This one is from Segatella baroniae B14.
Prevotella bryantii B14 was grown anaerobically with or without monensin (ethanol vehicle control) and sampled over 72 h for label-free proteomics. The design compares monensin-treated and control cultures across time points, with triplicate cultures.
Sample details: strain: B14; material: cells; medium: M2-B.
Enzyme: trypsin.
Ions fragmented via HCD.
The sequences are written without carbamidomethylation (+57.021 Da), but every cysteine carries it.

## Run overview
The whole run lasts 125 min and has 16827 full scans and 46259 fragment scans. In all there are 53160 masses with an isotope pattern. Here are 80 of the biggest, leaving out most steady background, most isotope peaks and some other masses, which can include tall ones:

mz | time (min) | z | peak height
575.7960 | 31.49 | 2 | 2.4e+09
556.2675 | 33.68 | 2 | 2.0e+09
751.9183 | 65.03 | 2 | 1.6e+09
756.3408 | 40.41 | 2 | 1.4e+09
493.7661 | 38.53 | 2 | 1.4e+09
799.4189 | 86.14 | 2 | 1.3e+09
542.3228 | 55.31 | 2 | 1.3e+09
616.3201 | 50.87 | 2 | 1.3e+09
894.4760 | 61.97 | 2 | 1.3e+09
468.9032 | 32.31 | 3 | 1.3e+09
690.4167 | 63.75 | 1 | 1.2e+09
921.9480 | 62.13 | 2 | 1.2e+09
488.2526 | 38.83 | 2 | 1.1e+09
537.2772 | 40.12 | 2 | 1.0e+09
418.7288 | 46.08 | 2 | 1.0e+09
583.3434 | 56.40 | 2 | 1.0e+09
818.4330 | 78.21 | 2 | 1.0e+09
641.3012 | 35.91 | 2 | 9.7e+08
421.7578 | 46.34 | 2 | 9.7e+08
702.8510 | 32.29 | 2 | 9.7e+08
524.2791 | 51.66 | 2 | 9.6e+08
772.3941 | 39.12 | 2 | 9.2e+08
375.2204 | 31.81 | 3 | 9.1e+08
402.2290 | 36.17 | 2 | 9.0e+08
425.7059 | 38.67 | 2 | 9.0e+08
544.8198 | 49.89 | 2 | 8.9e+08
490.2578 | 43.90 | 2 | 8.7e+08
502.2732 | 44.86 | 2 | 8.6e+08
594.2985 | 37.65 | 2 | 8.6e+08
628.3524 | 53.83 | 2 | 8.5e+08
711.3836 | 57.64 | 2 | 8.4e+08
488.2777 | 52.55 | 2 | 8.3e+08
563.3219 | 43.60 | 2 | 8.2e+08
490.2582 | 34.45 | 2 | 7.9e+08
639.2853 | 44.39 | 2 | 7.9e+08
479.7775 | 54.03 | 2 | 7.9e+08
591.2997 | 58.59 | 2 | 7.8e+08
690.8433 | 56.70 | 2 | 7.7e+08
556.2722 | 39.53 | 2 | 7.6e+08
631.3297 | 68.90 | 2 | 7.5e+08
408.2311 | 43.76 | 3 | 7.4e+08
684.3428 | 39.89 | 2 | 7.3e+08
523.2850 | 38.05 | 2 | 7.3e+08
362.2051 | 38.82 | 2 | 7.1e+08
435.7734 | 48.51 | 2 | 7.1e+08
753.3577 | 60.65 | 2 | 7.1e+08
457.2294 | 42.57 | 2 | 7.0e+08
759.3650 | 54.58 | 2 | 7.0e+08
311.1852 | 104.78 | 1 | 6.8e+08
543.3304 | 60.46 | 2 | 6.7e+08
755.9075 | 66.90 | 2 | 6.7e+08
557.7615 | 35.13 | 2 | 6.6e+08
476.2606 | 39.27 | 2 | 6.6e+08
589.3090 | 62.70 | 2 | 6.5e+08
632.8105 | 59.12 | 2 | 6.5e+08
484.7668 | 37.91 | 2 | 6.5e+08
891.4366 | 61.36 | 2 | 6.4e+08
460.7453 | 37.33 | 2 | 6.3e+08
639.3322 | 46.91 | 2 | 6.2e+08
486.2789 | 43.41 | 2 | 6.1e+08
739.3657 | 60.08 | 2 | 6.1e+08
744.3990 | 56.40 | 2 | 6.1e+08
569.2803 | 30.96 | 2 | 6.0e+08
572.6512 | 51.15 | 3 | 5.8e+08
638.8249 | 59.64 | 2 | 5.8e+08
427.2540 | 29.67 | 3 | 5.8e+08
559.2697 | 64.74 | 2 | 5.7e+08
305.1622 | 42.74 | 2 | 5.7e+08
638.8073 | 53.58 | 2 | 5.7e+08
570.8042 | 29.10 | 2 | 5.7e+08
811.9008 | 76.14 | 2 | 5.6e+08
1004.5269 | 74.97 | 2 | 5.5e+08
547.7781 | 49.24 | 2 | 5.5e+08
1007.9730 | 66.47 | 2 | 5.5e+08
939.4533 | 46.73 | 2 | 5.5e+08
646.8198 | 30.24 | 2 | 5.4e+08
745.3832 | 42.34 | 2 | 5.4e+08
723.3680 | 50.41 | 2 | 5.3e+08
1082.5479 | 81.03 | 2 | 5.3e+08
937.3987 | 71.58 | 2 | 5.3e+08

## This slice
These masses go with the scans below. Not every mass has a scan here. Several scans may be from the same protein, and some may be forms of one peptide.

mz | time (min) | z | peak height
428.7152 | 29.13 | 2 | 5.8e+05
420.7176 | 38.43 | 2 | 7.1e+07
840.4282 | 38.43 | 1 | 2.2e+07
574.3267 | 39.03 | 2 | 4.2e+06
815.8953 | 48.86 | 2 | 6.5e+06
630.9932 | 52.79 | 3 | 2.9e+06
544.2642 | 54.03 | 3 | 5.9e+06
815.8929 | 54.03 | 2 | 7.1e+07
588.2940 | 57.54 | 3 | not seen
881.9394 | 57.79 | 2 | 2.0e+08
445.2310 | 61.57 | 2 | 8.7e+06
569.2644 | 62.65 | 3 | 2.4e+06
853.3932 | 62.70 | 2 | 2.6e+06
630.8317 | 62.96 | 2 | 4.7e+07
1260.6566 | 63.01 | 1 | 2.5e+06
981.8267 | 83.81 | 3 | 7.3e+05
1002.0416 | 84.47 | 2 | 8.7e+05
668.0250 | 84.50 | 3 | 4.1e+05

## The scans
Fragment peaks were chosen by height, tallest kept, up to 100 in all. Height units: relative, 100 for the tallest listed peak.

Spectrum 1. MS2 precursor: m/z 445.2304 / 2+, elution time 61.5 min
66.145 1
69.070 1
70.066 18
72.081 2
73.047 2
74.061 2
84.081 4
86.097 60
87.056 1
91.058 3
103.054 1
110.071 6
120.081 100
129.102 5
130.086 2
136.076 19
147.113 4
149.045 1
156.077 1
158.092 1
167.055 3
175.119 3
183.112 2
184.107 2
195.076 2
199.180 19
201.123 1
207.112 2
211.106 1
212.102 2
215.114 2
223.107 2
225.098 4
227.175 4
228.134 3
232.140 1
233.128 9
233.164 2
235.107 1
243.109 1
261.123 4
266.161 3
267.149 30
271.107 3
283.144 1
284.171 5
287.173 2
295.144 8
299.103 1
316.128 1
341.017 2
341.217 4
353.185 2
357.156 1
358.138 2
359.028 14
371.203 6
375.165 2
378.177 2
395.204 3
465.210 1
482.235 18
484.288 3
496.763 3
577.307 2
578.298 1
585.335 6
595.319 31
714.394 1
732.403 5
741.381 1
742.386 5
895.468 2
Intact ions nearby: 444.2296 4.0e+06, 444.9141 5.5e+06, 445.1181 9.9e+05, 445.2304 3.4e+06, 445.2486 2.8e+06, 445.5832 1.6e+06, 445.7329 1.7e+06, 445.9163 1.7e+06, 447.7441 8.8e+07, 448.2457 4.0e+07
Potential peptides:
  FFLSYGR - 0.99
Peak annotations: 175.119 y1; 232.140 y2; 395.204 y3; 482.235 y4; 595.319 y5; 742.386 y6; 295.144 b2; 158.092 y1-NH3; 215.114 y2-NH3; 378.177 y3-NH3; 465.210 y4-NH3; 577.307 y5-H2O; 578.298 y5-NH3; 267.149 a2; 183.112 internal LS-H2O; 201.123 internal LS; 86.097 immonium L/I; 120.081 immonium F; 136.076 immonium Y

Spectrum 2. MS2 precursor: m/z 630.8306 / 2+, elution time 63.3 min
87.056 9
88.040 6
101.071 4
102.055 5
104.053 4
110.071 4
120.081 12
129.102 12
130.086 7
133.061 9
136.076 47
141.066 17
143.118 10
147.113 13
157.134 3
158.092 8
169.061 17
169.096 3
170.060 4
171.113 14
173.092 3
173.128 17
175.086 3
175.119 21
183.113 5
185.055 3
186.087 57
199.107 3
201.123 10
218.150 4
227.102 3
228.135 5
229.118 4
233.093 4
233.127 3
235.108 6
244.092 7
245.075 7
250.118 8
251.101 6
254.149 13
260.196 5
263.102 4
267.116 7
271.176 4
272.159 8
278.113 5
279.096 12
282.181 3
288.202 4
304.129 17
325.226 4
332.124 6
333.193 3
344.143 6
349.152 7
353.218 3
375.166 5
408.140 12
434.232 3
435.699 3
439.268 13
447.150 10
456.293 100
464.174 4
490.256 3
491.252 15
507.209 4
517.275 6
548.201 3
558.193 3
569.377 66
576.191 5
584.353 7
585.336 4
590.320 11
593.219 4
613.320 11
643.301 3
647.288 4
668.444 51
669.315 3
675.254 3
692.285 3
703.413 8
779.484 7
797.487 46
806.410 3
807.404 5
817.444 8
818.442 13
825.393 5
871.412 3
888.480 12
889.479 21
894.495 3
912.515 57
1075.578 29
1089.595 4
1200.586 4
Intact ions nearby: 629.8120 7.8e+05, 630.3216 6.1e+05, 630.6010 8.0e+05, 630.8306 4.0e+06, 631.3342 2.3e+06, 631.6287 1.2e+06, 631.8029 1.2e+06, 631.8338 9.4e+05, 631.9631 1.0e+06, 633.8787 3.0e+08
Potential peptides:
  ANYDEVIPALR - 0.99
Peak annotations: 175.119 y1; 288.202 y2; 456.293 y4; 569.377 y5; 668.444 y6; 797.487 y7; 912.515 y8; 1075.578 y9; 186.087 b2; 349.152 b3; 464.174 b4; 593.219 b5; 692.285 b6; 271.176 y2-NH3; 439.268 y4-NH3; 779.484 y7-H2O; 169.061 b2-NH3; 332.124 b3-NH3; 447.150 b4-NH3; 576.191 b5-NH3; 158.092 a2; 169.096 internal PA; 201.123 internal EV-CO; 229.118 internal EV; 245.075 internal DE; 250.118 internal NY-CO; 251.101 internal YD-CO; 278.113 internal NY; 279.096 internal YD; 282.181 internal IPA; 344.143 internal DEV; 408.140 internal YDE; 507.209 internal YDEV; 87.056 immonium N; 88.040 immonium D; 102.055 immonium E; 136.076 immonium Y

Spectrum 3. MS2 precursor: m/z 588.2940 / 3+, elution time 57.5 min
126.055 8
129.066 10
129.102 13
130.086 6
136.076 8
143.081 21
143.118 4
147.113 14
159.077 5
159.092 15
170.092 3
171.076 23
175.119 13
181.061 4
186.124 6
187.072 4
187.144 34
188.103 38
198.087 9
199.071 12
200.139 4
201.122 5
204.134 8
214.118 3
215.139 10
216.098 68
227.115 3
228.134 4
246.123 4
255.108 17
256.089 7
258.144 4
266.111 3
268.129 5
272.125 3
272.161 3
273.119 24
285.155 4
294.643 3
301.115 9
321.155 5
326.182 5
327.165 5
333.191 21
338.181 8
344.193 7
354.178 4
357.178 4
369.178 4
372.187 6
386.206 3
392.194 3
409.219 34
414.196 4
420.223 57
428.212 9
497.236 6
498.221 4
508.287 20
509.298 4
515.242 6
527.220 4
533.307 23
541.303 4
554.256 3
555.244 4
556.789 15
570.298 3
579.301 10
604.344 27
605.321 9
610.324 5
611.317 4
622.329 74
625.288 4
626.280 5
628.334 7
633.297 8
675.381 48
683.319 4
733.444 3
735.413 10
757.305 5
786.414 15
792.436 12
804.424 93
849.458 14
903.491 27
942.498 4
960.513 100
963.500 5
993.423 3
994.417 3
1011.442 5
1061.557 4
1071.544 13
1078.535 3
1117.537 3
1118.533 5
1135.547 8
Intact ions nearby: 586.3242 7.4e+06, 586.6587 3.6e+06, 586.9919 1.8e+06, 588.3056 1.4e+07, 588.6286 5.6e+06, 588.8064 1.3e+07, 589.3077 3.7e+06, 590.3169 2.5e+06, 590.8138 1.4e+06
Potential peptides:
  TLGENIGDNGGINVAYR - 0.98
Peak annotations: 175.119 y1; 338.181 y2; 409.219 y3; 508.287 y4; 622.329 y5; 735.413 y6; 792.436 y7; 849.458 y8; 963.500 y9; 1078.535 y10; 1135.547 y11; 215.139 b2; 272.161 b3; 515.242 b5; 628.334 b6; 321.155 y2-NH3; 392.194 y3-NH3; 1117.537 y11-H2O; 497.236 b5-H2O; 498.221 b5-NH3; 610.324 b6-H2O; 1011.442 b11-NH3; 187.144 a2; 228.134 internal GGI; 285.155 internal NIG; 301.115 internal GEN; 357.178 internal ENI; 414.196 internal LGEN; 136.076 immonium Y
Further peaks fit a co-eluting peptide: NTGVEAAISWK (2+), giving 147.113 y1; 216.098 b2; 273.119 b3; 333.191 y2; 372.187 b4; 420.223 y3; 533.307 y4; 604.344 y5; 675.381 y6; 804.424 y7; 903.491 y8; 960.513 y9; 1061.557 y10

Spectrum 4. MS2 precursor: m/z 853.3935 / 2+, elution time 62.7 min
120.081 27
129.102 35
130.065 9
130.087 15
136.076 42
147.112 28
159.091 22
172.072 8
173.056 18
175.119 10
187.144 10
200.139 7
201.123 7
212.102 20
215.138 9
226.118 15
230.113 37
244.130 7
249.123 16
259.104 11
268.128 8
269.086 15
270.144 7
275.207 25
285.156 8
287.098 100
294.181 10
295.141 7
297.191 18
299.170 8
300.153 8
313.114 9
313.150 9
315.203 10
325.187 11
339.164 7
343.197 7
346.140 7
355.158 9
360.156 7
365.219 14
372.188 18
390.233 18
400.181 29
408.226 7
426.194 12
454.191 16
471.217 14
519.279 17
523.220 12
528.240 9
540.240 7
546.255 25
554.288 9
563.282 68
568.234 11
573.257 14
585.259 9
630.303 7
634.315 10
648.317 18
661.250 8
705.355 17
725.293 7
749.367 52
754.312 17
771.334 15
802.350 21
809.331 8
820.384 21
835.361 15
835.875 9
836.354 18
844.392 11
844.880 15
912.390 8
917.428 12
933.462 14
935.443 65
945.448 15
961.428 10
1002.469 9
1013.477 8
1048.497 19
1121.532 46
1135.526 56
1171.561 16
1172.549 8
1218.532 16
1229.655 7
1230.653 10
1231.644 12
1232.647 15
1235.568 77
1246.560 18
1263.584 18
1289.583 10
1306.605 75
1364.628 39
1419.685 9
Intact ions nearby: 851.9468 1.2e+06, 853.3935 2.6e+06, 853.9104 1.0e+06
Potential peptides:
  DGNLANWWTEEDKK - 0.99
Peak annotations: 147.112 y1; 275.207 y2; 390.233 y3; 519.279 y4; 648.317 y5; 749.367 y6; 935.443 y7; 1121.532 y8; 1235.568 y9; 1306.605 y10; 1419.685 y11; 173.056 b2; 287.098 b3; 400.181 b4; 471.217 b5; 585.259 b6; 771.334 b7; 129.102 y1-H2O; 130.087 y1-NH3; 630.303 y5-H2O; 917.428 y7-H2O; 1218.532 y9-NH3; 1289.583 y10-NH3; 269.086 b3-H2O; 454.191 b5-NH3; 568.234 b6-NH3; 754.312 b7-NH3; 259.104 a3; 372.188 a4; 844.392 precursor-H2O++; 844.880 precursor-NH3++; 172.072 internal GN; 244.130 internal DK; 285.156 internal GNL; 299.170 internal NLA; 159.091 immonium W

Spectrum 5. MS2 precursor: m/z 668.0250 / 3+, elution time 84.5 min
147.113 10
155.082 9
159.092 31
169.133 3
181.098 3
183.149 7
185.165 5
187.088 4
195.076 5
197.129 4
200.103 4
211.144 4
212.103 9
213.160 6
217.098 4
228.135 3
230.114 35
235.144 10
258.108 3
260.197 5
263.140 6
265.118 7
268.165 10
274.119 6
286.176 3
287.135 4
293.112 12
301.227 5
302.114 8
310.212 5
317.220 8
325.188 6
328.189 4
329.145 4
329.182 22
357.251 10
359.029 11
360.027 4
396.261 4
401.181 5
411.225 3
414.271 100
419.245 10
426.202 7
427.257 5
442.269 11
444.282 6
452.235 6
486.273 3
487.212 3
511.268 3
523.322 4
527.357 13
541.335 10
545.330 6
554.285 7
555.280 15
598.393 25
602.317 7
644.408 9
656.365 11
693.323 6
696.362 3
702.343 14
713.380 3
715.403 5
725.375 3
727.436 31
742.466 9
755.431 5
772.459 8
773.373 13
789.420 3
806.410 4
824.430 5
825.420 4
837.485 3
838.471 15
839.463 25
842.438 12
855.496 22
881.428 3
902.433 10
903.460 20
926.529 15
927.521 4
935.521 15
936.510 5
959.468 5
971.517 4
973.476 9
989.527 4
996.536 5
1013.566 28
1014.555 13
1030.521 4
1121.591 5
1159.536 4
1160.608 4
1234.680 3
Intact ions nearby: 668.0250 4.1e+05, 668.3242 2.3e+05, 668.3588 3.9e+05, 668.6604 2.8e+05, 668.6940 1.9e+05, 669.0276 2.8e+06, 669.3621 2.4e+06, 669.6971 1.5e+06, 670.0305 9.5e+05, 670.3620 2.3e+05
Potential peptides:
  TQVLVDWFSAQEALPGLK - 0.99
Peak annotations: 147.113 y1; 260.197 y2; 317.220 y3; 414.271 y4; 527.357 y5; 598.393 y6; 727.436 y7; 855.496 y8; 926.529 y9; 1013.566 y10; 230.114 b2; 329.182 b3; 442.269 b4; 541.335 b5; 656.365 b6; 842.438 b7; 396.261 y4-H2O; 837.485 y8-H2O; 838.471 y8-NH3; 419.245 y8-H2O++; 996.536 y10-NH3; 212.103 b2-H2O; 523.322 b5-H2O; 824.430 b7-H2O; 825.420 b7-NH3; 155.082 internal PG; 183.149 internal LP-CO; 185.165 internal VL-CO; 200.103 internal AQ; 211.144 internal LP; 213.160 internal VL; 228.135 internal QV; 258.108 internal QE; 268.165 internal LPG; 274.119 internal DW-CO; 287.135 internal SAQ; 302.114 internal DW; 328.189 internal LVD; 329.145 internal AQE; 401.181 internal VDW; 411.225 internal EALP; 427.257 internal VLVD; 159.092 immonium W
Further peaks fit a co-eluting peptide: YVYMPNLWYQVTSPLK (3+), giving 263.140 b2; 357.251 y3; 426.202 b3; 444.282 y4; 545.330 y5; 772.459 y7; 881.428 b7; 935.521 y8; 1234.680 y10

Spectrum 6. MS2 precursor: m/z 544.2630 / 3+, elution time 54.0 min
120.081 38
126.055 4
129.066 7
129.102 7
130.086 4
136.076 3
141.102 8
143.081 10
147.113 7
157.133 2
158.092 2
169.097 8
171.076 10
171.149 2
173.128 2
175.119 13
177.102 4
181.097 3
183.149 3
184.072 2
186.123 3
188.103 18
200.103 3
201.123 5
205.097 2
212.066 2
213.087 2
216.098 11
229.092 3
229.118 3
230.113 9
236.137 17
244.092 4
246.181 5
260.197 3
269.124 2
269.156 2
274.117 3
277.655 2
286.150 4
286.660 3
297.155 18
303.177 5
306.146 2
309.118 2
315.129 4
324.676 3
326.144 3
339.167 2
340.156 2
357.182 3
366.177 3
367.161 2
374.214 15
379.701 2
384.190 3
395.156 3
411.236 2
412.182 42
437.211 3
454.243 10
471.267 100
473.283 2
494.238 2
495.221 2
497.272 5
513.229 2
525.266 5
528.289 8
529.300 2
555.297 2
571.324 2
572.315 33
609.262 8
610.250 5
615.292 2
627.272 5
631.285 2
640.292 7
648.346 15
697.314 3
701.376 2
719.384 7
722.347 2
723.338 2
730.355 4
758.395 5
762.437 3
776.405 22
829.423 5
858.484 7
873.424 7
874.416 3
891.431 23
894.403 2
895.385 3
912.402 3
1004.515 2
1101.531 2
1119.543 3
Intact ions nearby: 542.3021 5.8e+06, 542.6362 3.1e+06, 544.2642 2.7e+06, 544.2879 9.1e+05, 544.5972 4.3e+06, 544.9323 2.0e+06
Potential peptides:
  NTPAQDIDGFTPAQR - 0.99
Peak annotations: 175.119 y1; 303.177 y2; 374.214 y3; 471.267 y4; 236.137 y4++; 572.315 y5; 286.660 y5++; 719.384 y6; 776.405 y7; 891.431 y8; 1004.515 y9; 1119.543 y10; 216.098 b2; 384.190 b4; 627.272 b6; 912.402 b9; 158.092 y1-NH3; 286.150 y2-NH3; 454.243 y4-NH3; 277.655 y5-H2O++; 701.376 y6-H2O; 758.395 y7-H2O; 379.701 y7-H2O++; 873.424 y8-H2O; 437.211 y8-H2O++; 1101.531 y10-H2O; 615.292 y11-H2O++; 366.177 b4-H2O; 367.161 b4-NH3; 494.238 b5-H2O; 495.221 b5-NH3; 609.262 b6-H2O; 610.250 b6-NH3; 722.347 b7-H2O; 894.403 b9-H2O; 895.385 b9-NH3; 188.103 a2; 141.102 internal PA-CO; 169.097 internal PA; 177.102 internal GF-CO; 200.103 internal AQ; 201.123 internal DI-CO; 205.097 internal GF; 229.118 internal DI; 244.092 internal QD; 297.155 internal PAQ; 306.146 internal GFT; 315.129 internal AQD; 412.182 internal PAQD; 525.266 internal PAQDI; 640.292 internal PAQDID; 120.081 immonium F

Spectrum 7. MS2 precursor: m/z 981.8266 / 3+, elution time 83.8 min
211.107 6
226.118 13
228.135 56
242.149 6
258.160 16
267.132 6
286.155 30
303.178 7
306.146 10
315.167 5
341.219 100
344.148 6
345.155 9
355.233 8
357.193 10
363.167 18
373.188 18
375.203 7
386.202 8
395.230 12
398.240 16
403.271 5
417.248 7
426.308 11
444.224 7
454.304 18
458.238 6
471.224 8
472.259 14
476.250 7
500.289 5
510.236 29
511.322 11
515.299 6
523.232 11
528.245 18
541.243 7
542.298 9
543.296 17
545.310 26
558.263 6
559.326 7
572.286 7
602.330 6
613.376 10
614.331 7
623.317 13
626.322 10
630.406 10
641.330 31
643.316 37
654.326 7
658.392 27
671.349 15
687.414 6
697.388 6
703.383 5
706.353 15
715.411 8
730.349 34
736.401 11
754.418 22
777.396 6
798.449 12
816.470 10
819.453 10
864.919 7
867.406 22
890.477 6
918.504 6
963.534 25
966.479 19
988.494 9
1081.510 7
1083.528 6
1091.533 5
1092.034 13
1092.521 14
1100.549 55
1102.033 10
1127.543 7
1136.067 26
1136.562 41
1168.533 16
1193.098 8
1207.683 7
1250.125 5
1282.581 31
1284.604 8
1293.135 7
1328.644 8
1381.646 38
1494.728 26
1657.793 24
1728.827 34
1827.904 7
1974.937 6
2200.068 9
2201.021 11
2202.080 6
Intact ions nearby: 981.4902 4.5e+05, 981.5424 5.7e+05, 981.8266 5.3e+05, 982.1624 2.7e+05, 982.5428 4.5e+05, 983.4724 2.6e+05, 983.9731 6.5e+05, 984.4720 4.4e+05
Potential peptides:
  VWASNIAPQFVAYIVNSDVHSPNEQR with an M+2 precursor - 0.99
Peak annotations: 303.178 y2; 643.316 y5; 730.349 y6; 867.406 y7; 966.479 y8; 1081.510 y9; 1168.533 y10; 1282.581 y11; 1381.646 y12; 1494.728 y13; 1657.793 y14; 1728.827 y15; 864.919 y15++; 1827.904 y16; 2200.068 y19; 1100.549 y19++; 1136.067 y20++; 1293.135 y23++; 1328.644 y24++; 286.155 b2; 357.193 b3; 444.224 b4; 558.263 b5; 671.349 b6; 528.245 y4-H2O; 1091.533 y19-H2O++; 1092.034 y19-NH3++; 1127.543 y20-NH3++; 541.243 b5-NH3; 654.326 b6-NH3; 258.160 a2; 315.167 internal SNI; 345.155 internal WAS; 373.188 internal PQF; 375.203 internal QFV; 386.202 internal ASNI; 472.259 internal PQFV; 543.296 internal PQFVA; 706.353 internal PQFVAY; 1136.562 y20++ isotope

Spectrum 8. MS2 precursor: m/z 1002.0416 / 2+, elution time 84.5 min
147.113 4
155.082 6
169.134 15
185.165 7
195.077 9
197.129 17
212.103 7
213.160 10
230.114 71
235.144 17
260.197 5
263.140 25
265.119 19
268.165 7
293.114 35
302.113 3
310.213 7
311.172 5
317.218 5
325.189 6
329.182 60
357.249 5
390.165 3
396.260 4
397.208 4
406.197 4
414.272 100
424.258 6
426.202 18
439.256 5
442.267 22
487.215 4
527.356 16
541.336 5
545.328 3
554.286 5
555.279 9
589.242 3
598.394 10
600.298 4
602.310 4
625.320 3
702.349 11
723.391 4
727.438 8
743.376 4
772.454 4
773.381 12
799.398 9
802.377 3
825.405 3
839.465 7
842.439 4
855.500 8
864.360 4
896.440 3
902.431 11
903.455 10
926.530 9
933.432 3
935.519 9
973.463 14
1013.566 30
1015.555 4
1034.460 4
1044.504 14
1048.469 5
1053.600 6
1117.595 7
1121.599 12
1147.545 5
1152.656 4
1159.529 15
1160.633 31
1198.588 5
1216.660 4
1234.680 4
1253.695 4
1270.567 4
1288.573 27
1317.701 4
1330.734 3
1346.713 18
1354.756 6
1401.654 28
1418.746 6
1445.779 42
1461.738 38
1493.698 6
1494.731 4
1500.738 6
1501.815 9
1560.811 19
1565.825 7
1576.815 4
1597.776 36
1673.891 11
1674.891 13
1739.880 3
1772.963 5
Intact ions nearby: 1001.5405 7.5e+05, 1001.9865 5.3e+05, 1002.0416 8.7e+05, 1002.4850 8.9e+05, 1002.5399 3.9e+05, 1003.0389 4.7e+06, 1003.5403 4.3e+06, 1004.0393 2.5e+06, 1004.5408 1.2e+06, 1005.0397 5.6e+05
Potential peptides:
  TQVLVDWFSAQEALPGLK with an M+1 precursor - 0.99
Peak annotations: 147.113 y1; 260.197 y2; 317.218 y3; 414.272 y4; 527.356 y5; 598.394 y6; 727.438 y7; 855.500 y8; 926.530 y9; 1013.566 y10; 1160.633 y11; 1346.713 y12; 1461.738 y13; 1560.811 y14; 1673.891 y15; 1772.963 y16; 230.114 b2; 329.182 b3; 442.267 b4; 541.336 b5; 842.439 b7; 396.260 y4-H2O; 212.103 b2-H2O; 311.172 b3-H2O; 424.258 b4-H2O; 155.082 internal PG; 185.165 internal VL-CO; 213.160 internal VL; 268.165 internal LPG; 302.113 internal DW; 1674.891 y15 isotope

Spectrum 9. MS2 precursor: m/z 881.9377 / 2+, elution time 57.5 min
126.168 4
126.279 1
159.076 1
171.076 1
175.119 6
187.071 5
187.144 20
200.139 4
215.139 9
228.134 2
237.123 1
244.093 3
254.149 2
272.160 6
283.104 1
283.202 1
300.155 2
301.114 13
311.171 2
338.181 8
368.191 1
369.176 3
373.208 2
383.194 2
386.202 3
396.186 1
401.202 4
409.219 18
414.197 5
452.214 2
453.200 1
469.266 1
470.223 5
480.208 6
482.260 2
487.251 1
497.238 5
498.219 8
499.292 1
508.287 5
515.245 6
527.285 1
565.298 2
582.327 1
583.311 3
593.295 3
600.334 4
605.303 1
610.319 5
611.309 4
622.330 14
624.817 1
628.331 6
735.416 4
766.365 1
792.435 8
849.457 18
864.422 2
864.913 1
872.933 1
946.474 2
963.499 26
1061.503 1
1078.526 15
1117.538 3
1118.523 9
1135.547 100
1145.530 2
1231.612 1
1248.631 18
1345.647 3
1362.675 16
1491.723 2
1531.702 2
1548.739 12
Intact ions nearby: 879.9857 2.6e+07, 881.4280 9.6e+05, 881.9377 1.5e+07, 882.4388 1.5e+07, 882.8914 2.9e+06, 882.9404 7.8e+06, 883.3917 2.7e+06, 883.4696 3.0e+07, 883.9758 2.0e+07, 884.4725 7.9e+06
Same neutral mass as scan 3, in a different charge state and at about the same time. The peaks in common include scan 3's y4, y5, y6, y7, y8, y9, y10 and y11.
Potential peptides:
  TLGENIGDNGGINVAYR - 0.99
Peak annotations: 175.119 y1; 338.181 y2; 409.219 y3; 508.287 y4; 622.330 y5; 735.416 y6; 792.435 y7; 849.457 y8; 963.499 y9; 1078.526 y10; 1135.547 y11; 1248.631 y12; 624.817 y12++; 1362.675 y13; 1491.723 y14; 1548.739 y15; 215.139 b2; 272.160 b3; 401.202 b4; 515.245 b5; 628.331 b6; 605.303 y5-NH3; 946.474 y9-NH3; 1061.503 y10-NH3; 1117.538 y11-H2O; 1118.523 y11-NH3; 1231.612 y12-NH3; 1345.647 y13-NH3; 1531.702 y15-NH3; 766.365 y15-NH3++; 254.149 b3-H2O; 383.194 b4-H2O; 497.238 b5-H2O; 498.219 b5-NH3; 610.319 b6-H2O; 611.309 b6-NH3; 187.144 a2; 373.208 a4; 487.251 a5; 600.334 a6; 872.933 precursor-H2O++; 159.076 internal GE-CO; 187.071 internal GE; 200.139 internal NI-CO; 228.134 internal NI; 244.093 internal EN; 283.104 internal GEN-H2O; 300.155 internal LGE; 301.114 internal GEN; 414.197 internal LGEN

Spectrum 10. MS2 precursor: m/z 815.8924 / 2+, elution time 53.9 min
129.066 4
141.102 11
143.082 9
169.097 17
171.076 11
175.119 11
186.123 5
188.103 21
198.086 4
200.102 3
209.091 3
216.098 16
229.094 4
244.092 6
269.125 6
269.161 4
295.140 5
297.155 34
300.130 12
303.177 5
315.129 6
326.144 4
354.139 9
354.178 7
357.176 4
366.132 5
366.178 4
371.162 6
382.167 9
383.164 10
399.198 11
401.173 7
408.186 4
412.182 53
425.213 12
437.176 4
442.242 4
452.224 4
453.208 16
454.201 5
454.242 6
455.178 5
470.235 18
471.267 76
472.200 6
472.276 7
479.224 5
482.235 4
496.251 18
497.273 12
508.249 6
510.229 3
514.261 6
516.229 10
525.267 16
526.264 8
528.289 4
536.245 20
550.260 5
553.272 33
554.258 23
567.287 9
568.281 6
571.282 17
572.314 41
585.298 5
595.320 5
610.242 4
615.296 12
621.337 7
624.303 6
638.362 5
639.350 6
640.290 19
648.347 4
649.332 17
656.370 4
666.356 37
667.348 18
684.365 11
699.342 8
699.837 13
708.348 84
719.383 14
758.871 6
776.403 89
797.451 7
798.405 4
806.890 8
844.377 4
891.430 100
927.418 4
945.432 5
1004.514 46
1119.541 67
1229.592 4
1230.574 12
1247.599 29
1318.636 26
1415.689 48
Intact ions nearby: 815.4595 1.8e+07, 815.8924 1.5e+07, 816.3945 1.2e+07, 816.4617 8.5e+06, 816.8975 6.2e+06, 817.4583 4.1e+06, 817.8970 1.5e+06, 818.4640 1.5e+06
The same neutral mass as scan 6, in a different charge state and at about the same time. The peaks in common include that scan's y2, y4, y5, y6, y7, y8, y9 and y10.
Potential peptides:
  NTPAQDIDGFTPAQR - 0.99
Peak annotations: 175.119 y1; 303.177 y2; 471.267 y4; 572.314 y5; 719.383 y6; 776.403 y7; 891.430 y8; 1004.514 y9; 1119.541 y10; 1247.599 y11; 624.303 y11++; 1318.636 y12; 1415.689 y13; 708.348 y13++; 758.871 y14++; 216.098 b2; 454.242 y4-NH3; 1229.592 y11-H2O; 1230.574 y11-NH3; 615.296 y11-H2O++; 699.342 y13-H2O++; 699.837 y13-NH3++; 198.086 b2-H2O; 295.140 b3-H2O; 366.178 b4-H2O; 610.242 b6-NH3; 188.103 a2; 806.890 precursor-H2O++; 141.102 internal PA-CO; 169.097 internal PA; 200.102 internal AQ; 244.092 internal QD; 297.155 internal PAQ; 315.129 internal AQD; 357.176 internal QDI; 412.182 internal PAQD; 472.200 internal QDID; 525.267 internal PAQDI; 640.290 internal PAQDID

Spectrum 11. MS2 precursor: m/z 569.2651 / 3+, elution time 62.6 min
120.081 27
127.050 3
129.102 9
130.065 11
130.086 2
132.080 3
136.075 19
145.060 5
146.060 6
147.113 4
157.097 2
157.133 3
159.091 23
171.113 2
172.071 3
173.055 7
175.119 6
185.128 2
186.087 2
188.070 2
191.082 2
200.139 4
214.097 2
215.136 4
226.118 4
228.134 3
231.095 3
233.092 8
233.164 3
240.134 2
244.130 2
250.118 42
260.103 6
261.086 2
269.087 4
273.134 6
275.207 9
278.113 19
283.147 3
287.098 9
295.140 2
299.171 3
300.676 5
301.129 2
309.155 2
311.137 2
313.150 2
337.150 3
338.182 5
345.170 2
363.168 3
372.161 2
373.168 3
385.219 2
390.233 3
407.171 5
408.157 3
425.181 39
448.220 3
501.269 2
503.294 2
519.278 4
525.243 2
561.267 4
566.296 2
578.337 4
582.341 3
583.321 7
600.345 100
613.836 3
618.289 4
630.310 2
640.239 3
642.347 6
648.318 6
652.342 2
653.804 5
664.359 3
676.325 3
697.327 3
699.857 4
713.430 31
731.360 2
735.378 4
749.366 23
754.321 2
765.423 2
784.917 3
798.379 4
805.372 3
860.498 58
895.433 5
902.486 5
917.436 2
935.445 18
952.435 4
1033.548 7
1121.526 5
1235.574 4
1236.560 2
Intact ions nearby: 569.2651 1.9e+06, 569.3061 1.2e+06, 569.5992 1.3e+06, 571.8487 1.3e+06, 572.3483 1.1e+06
The same neutral mass as scan 4, at another charge and at about the same time. The peaks in common include scan 4's y2, y3, y4, y5, y6, y7, y8 and y9.
Potential peptides:
  DGNLANWWTEEDKK - 0.99
Peak annotations: 147.113 y1; 275.207 y2; 390.233 y3; 519.278 y4; 648.318 y5; 749.366 y6; 935.445 y7; 1121.526 y8; 561.267 y8++; 1235.574 y9; 618.289 y9++; 653.804 y10++; 173.055 b2; 287.098 b3; 129.102 y1-H2O; 130.086 y1-NH3; 501.269 y4-H2O; 630.310 y5-H2O; 731.360 y6-H2O; 917.436 y7-H2O; 269.087 b3-H2O; 754.321 b7-NH3; 145.060 a2; 299.171 internal NLA; 373.168 internal EDK; 159.091 immonium W
Further peaks fit a co-eluting peptide: NYFIPTNLR (2+), giving 175.119 y1; 278.113 b2; 425.181 b3; 503.294 y4; 600.345 y5; 713.430 y6; 860.498 y7

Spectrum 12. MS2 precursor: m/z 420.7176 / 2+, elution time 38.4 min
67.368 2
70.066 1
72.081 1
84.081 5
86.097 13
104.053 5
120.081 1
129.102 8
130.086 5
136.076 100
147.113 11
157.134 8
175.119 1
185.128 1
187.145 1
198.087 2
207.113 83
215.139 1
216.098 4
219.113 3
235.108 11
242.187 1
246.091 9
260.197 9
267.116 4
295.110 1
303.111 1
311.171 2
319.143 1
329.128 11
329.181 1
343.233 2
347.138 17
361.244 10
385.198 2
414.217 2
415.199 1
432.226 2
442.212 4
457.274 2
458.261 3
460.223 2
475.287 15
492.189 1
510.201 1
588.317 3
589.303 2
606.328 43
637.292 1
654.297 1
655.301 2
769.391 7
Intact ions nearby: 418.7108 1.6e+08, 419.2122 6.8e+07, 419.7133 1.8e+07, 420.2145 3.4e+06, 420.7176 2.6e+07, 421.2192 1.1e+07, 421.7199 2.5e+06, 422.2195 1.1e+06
Potential peptides:
  AYMNTLK - 0.99
Peak annotations: 147.113 y1; 260.197 y2; 361.244 y3; 475.287 y4; 606.328 y5; 769.391 y6; 385.198 y6++; 235.108 b2; 129.102 y1-H2O; 130.086 y1-NH3; 242.187 y2-H2O; 343.233 y3-H2O; 457.274 y4-H2O; 458.261 y4-NH3; 588.317 y5-H2O; 589.303 y5-NH3; 207.113 a2; 187.145 internal TL-CO; 198.087 internal NT-H2O; 215.139 internal TL; 216.098 internal NT; 246.091 internal MN; 267.116 internal YM-CO; 295.110 internal YM; 311.171 internal NTL-H2O; 329.128 internal MNT-H2O; 329.181 internal NTL; 347.138 internal MNT; 460.223 internal MNTL; 510.201 internal YMNT; 84.081 immonium K-NH3; 86.097 immonium L/I; 104.053 immonium M; 136.076 immonium Y

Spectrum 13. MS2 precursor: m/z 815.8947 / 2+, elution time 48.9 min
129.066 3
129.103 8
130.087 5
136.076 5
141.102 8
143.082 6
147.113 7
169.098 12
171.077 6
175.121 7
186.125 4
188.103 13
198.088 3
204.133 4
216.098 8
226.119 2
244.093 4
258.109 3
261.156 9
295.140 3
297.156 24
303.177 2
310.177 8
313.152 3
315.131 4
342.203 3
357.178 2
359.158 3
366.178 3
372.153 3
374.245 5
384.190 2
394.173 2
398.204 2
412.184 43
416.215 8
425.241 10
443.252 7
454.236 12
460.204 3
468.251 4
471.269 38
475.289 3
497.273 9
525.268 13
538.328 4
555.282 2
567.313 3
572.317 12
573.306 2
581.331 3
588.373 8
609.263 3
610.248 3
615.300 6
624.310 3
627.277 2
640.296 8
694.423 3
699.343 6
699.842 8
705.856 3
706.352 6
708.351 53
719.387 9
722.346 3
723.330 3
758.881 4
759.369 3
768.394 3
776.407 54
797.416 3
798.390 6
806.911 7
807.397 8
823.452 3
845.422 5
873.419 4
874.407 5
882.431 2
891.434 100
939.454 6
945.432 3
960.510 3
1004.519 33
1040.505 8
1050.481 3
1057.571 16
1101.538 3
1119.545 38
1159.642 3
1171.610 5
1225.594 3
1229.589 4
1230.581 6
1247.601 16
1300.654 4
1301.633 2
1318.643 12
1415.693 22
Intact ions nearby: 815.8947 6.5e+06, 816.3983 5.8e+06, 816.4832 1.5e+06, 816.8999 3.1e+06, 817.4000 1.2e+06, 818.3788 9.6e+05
Same precursor as scan 10, but 5 min earlier. The peaks in common include that scan's y9, y10, y11, y11++, y12, y13, y13++ and y14++.
Potential peptides:
  NTPAQDIDGFTPAQR - 0.99
Peak annotations: 175.121 y1; 303.177 y2; 471.269 y4; 572.317 y5; 719.387 y6; 776.407 y7; 891.434 y8; 1004.519 y9; 1119.545 y10; 1247.601 y11; 624.310 y11++; 1318.643 y12; 1415.693 y13; 708.351 y13++; 758.881 y14++; 216.098 b2; 313.152 b3; 384.190 b4; 627.277 b6; 873.419 y8-H2O; 874.407 y8-NH3; 1101.538 y10-H2O; 1229.589 y11-H2O; 1230.581 y11-NH3; 615.300 y11-H2O++; 699.343 y13-H2O++; 699.842 y13-NH3++; 198.088 b2-H2O; 295.140 b3-H2O; 366.178 b4-H2O; 609.263 b6-H2O; 610.248 b6-NH3; 722.346 b7-H2O; 723.330 b7-NH3; 188.103 a2; 141.102 internal PA-CO; 169.098 internal PA; 244.093 internal QD; 297.156 internal PAQ; 315.131 internal AQD; 357.178 internal QDI; 398.204 internal TPAQ; 412.184 internal PAQD; 525.268 internal PAQDI; 640.296 internal PAQDID

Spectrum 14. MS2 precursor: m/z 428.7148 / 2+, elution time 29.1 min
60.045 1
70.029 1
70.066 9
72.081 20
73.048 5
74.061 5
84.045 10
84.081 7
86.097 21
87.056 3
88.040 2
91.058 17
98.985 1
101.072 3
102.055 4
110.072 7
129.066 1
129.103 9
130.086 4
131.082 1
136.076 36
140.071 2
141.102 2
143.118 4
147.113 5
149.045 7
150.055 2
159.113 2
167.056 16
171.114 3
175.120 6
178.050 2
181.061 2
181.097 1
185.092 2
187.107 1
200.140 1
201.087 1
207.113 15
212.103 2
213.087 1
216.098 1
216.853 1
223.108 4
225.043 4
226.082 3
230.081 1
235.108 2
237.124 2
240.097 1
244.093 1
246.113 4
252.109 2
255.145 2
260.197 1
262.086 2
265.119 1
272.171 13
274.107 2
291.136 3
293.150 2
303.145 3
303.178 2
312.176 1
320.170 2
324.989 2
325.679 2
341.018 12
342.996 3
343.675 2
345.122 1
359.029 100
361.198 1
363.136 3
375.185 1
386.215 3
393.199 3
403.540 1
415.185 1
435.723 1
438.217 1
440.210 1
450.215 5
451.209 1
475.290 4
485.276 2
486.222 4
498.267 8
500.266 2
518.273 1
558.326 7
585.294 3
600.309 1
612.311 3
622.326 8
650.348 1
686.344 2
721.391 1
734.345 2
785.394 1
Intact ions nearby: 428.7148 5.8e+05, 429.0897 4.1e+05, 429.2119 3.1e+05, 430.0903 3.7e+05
Compared with scan 12, this peptide measures about 15.99 Da heavier. Shared peaks include scan 12's b2, y1, y2 and y4. Moved by the same mass, divided by the ion's charge: scan 12's y5 to 622.326, y6 to 785.394, y6++ to 393.199.
Potential peptides:
  AYM[+15.9949]NTLK - 0.99
Peak annotations: 147.113 y1; 260.197 y2; 475.290 y4; 622.326 y5; 785.394 y6; 393.199 y6++; 235.108 b2; 129.103 y1-H2O; 130.086 y1-NH3; 558.326 y5-CH4SO; 721.391 y6-CH4SO; 361.198 y6-CH4SO++; 207.113 a2; 74.061 immonium T; 84.081 immonium K-NH3; 86.097 immonium L/I; 87.056 immonium N; 136.076 immonium Y

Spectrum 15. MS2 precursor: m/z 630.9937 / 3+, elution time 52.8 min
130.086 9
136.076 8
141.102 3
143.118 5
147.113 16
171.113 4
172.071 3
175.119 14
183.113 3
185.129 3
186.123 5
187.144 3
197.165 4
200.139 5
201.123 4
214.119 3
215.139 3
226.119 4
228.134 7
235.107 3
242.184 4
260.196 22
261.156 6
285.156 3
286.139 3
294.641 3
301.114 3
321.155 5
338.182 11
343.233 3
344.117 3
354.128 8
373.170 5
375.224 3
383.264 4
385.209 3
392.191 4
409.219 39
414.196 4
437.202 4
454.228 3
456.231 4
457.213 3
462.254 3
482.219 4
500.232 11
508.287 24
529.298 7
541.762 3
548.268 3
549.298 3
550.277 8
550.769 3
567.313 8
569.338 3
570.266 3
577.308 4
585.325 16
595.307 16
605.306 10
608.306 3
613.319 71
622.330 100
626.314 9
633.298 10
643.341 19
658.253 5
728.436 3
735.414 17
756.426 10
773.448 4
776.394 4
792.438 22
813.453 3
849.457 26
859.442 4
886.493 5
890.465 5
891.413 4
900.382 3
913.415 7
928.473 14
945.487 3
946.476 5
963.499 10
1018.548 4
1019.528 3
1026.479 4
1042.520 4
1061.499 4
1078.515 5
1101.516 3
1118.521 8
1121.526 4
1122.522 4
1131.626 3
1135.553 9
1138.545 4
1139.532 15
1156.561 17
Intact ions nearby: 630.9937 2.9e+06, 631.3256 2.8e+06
Against scan 9, this peptide measures about 128.10 Da heavier. Shared peaks include scan 9's y3, y4, y5, y6, y7, y8, y9 and y11. Shifted by that mass: scan 9's b2 to 343.233 (b3 here), b4 to 529.298 (b5 here), b5 to 643.341 (b6 here), b6 to 756.426 (b7 here).
Potential peptides:
  KTLGENIGDNGGINVAYR - 0.99
Peak annotations: 175.119 y1; 338.182 y2; 409.219 y3; 508.287 y4; 622.330 y5; 735.414 y6; 792.438 y7; 849.457 y8; 963.499 y9; 1135.553 y11; 343.233 b3; 529.298 b5; 643.341 b6; 756.426 b7; 813.453 b8; 928.473 b9; 1042.520 b10; 550.277 b11++; 1156.561 b12; 321.155 y2-NH3; 392.191 y3-NH3; 605.306 y5-NH3; 946.476 y9-NH3; 1061.499 y10-NH3; 1118.521 y11-NH3; 626.314 b6-NH3; 456.231 b9-NH3++; 541.762 b11-NH3++; 1138.545 b12-H2O; 1139.532 b12-NH3; 570.266 b12-NH3++; 143.118 internal LG-CO; 171.113 internal LG; 172.071 internal NG; 186.123 internal NV-CO; 187.144 internal TL-CO; 200.139 internal NI-CO; 214.119 internal NV; 215.139 internal TL; 228.134 internal NI; 235.107 internal AY; 285.156 internal NIG; 286.139 internal IGD; 301.114 internal GEN; 414.196 internal LGEN; 136.076 immonium Y

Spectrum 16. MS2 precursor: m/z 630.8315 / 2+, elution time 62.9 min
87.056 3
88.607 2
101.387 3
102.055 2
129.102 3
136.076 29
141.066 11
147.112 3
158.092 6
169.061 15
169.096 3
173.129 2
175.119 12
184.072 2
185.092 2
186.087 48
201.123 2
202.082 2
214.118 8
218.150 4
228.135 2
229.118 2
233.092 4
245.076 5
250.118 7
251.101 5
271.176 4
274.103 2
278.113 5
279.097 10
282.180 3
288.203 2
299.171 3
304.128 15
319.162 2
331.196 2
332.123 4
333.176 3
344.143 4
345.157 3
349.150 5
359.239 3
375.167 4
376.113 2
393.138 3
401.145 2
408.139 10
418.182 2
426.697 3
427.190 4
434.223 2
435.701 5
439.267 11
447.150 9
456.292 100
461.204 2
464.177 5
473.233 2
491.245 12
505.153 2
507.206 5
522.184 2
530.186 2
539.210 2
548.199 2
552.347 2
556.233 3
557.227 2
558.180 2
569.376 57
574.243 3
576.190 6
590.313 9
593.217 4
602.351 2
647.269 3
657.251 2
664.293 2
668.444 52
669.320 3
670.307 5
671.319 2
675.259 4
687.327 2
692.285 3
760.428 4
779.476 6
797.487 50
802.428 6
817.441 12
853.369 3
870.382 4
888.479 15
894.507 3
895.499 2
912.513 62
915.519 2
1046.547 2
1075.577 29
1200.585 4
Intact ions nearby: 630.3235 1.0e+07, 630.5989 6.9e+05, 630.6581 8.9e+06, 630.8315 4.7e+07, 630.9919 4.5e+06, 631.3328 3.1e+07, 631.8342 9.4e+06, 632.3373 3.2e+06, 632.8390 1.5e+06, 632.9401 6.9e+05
Same precursor as scan 2 and at about the same time. The peaks in common include scan 2's y1, y2, y4, y5, y6, y7, y8 and y9.
Potential peptides:
  ANYDEVIPALR - 0.99
Peak annotations: 175.119 y1; 288.203 y2; 359.239 y3; 456.292 y4; 569.376 y5; 668.444 y6; 797.487 y7; 912.513 y8; 1075.577 y9; 186.087 b2; 349.150 b3; 464.177 b4; 593.217 b5; 692.285 b6; 271.176 y2-NH3; 439.267 y4-NH3; 552.347 y5-NH3; 779.476 y7-H2O; 894.507 y8-H2O; 169.061 b2-NH3; 332.123 b3-NH3; 447.150 b4-NH3; 576.190 b5-NH3; 675.259 b6-NH3; 158.092 a2; 664.293 a6; 169.096 internal PA; 201.123 internal EV-CO; 229.118 internal EV; 245.076 internal DE; 250.118 internal NY-CO; 251.101 internal YD-CO; 278.113 internal NY; 279.097 internal YD; 282.180 internal IPA; 344.143 internal DEV; 393.138 internal NYD; 408.139 internal YDE; 507.206 internal YDEV; 522.184 internal NYDE; 87.056 immonium N; 102.055 immonium E; 136.076 immonium Y
Further peaks fit a co-eluting peptide: QTETNLNSIAGGLVGTDAK (3+), giving 147.112 y1; 218.150 y2; 333.176 y3; 434.223 y4; 491.245 y5; 574.243 b5; 590.313 y6; 687.327 b6; 817.441 y9; 888.479 y10

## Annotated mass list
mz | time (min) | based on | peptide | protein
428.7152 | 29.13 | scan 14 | AYM[+15.9949]NTLK | pepO
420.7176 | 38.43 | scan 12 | AYMNTLK | pepO
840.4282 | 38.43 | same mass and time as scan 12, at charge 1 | AYMNTLK | pepO
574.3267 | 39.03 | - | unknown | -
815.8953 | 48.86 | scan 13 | NTPAQDIDGFTPAQR | pepO
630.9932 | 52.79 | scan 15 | KTLGENIGDNGGINVAYR | pepO
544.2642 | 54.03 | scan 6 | NTPAQDIDGFTPAQR | pepO
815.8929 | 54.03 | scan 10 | NTPAQDIDGFTPAQR | pepO
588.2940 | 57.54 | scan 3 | TLGENIGDNGGINVAYR | pepO
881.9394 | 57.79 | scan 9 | TLGENIGDNGGINVAYR | pepO
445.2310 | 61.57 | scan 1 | FFLSYGR | pepO
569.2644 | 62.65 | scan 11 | DGNLANWWTEEDKK | pepO
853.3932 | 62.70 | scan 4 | DGNLANWWTEEDKK | pepO
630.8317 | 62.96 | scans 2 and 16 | ANYDEVIPALR | pepO
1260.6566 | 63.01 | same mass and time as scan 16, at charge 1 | ANYDEVIPALR | pepO
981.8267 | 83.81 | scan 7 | VWASNIAPQFVAYIVNSDVHSPNEQR with an M+2 precursor | pepO
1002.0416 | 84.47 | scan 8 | TQVLVDWFSAQEALPGLK with an M+1 precursor | pepO
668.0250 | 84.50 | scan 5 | TQVLVDWFSAQEALPGLK | pepO

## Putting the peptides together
- Scans 1, 2, 3, 4, 5, 6, 7, 8, 9, 10, 11, 12, 13, 14, 15 and 16: 9 peptides of Endopeptidase PepO (pepO, D8DW82, Segatella baroniae). These scans cover residues 437-447, 529-542, 548-565 and 570-642 of its 676 residues.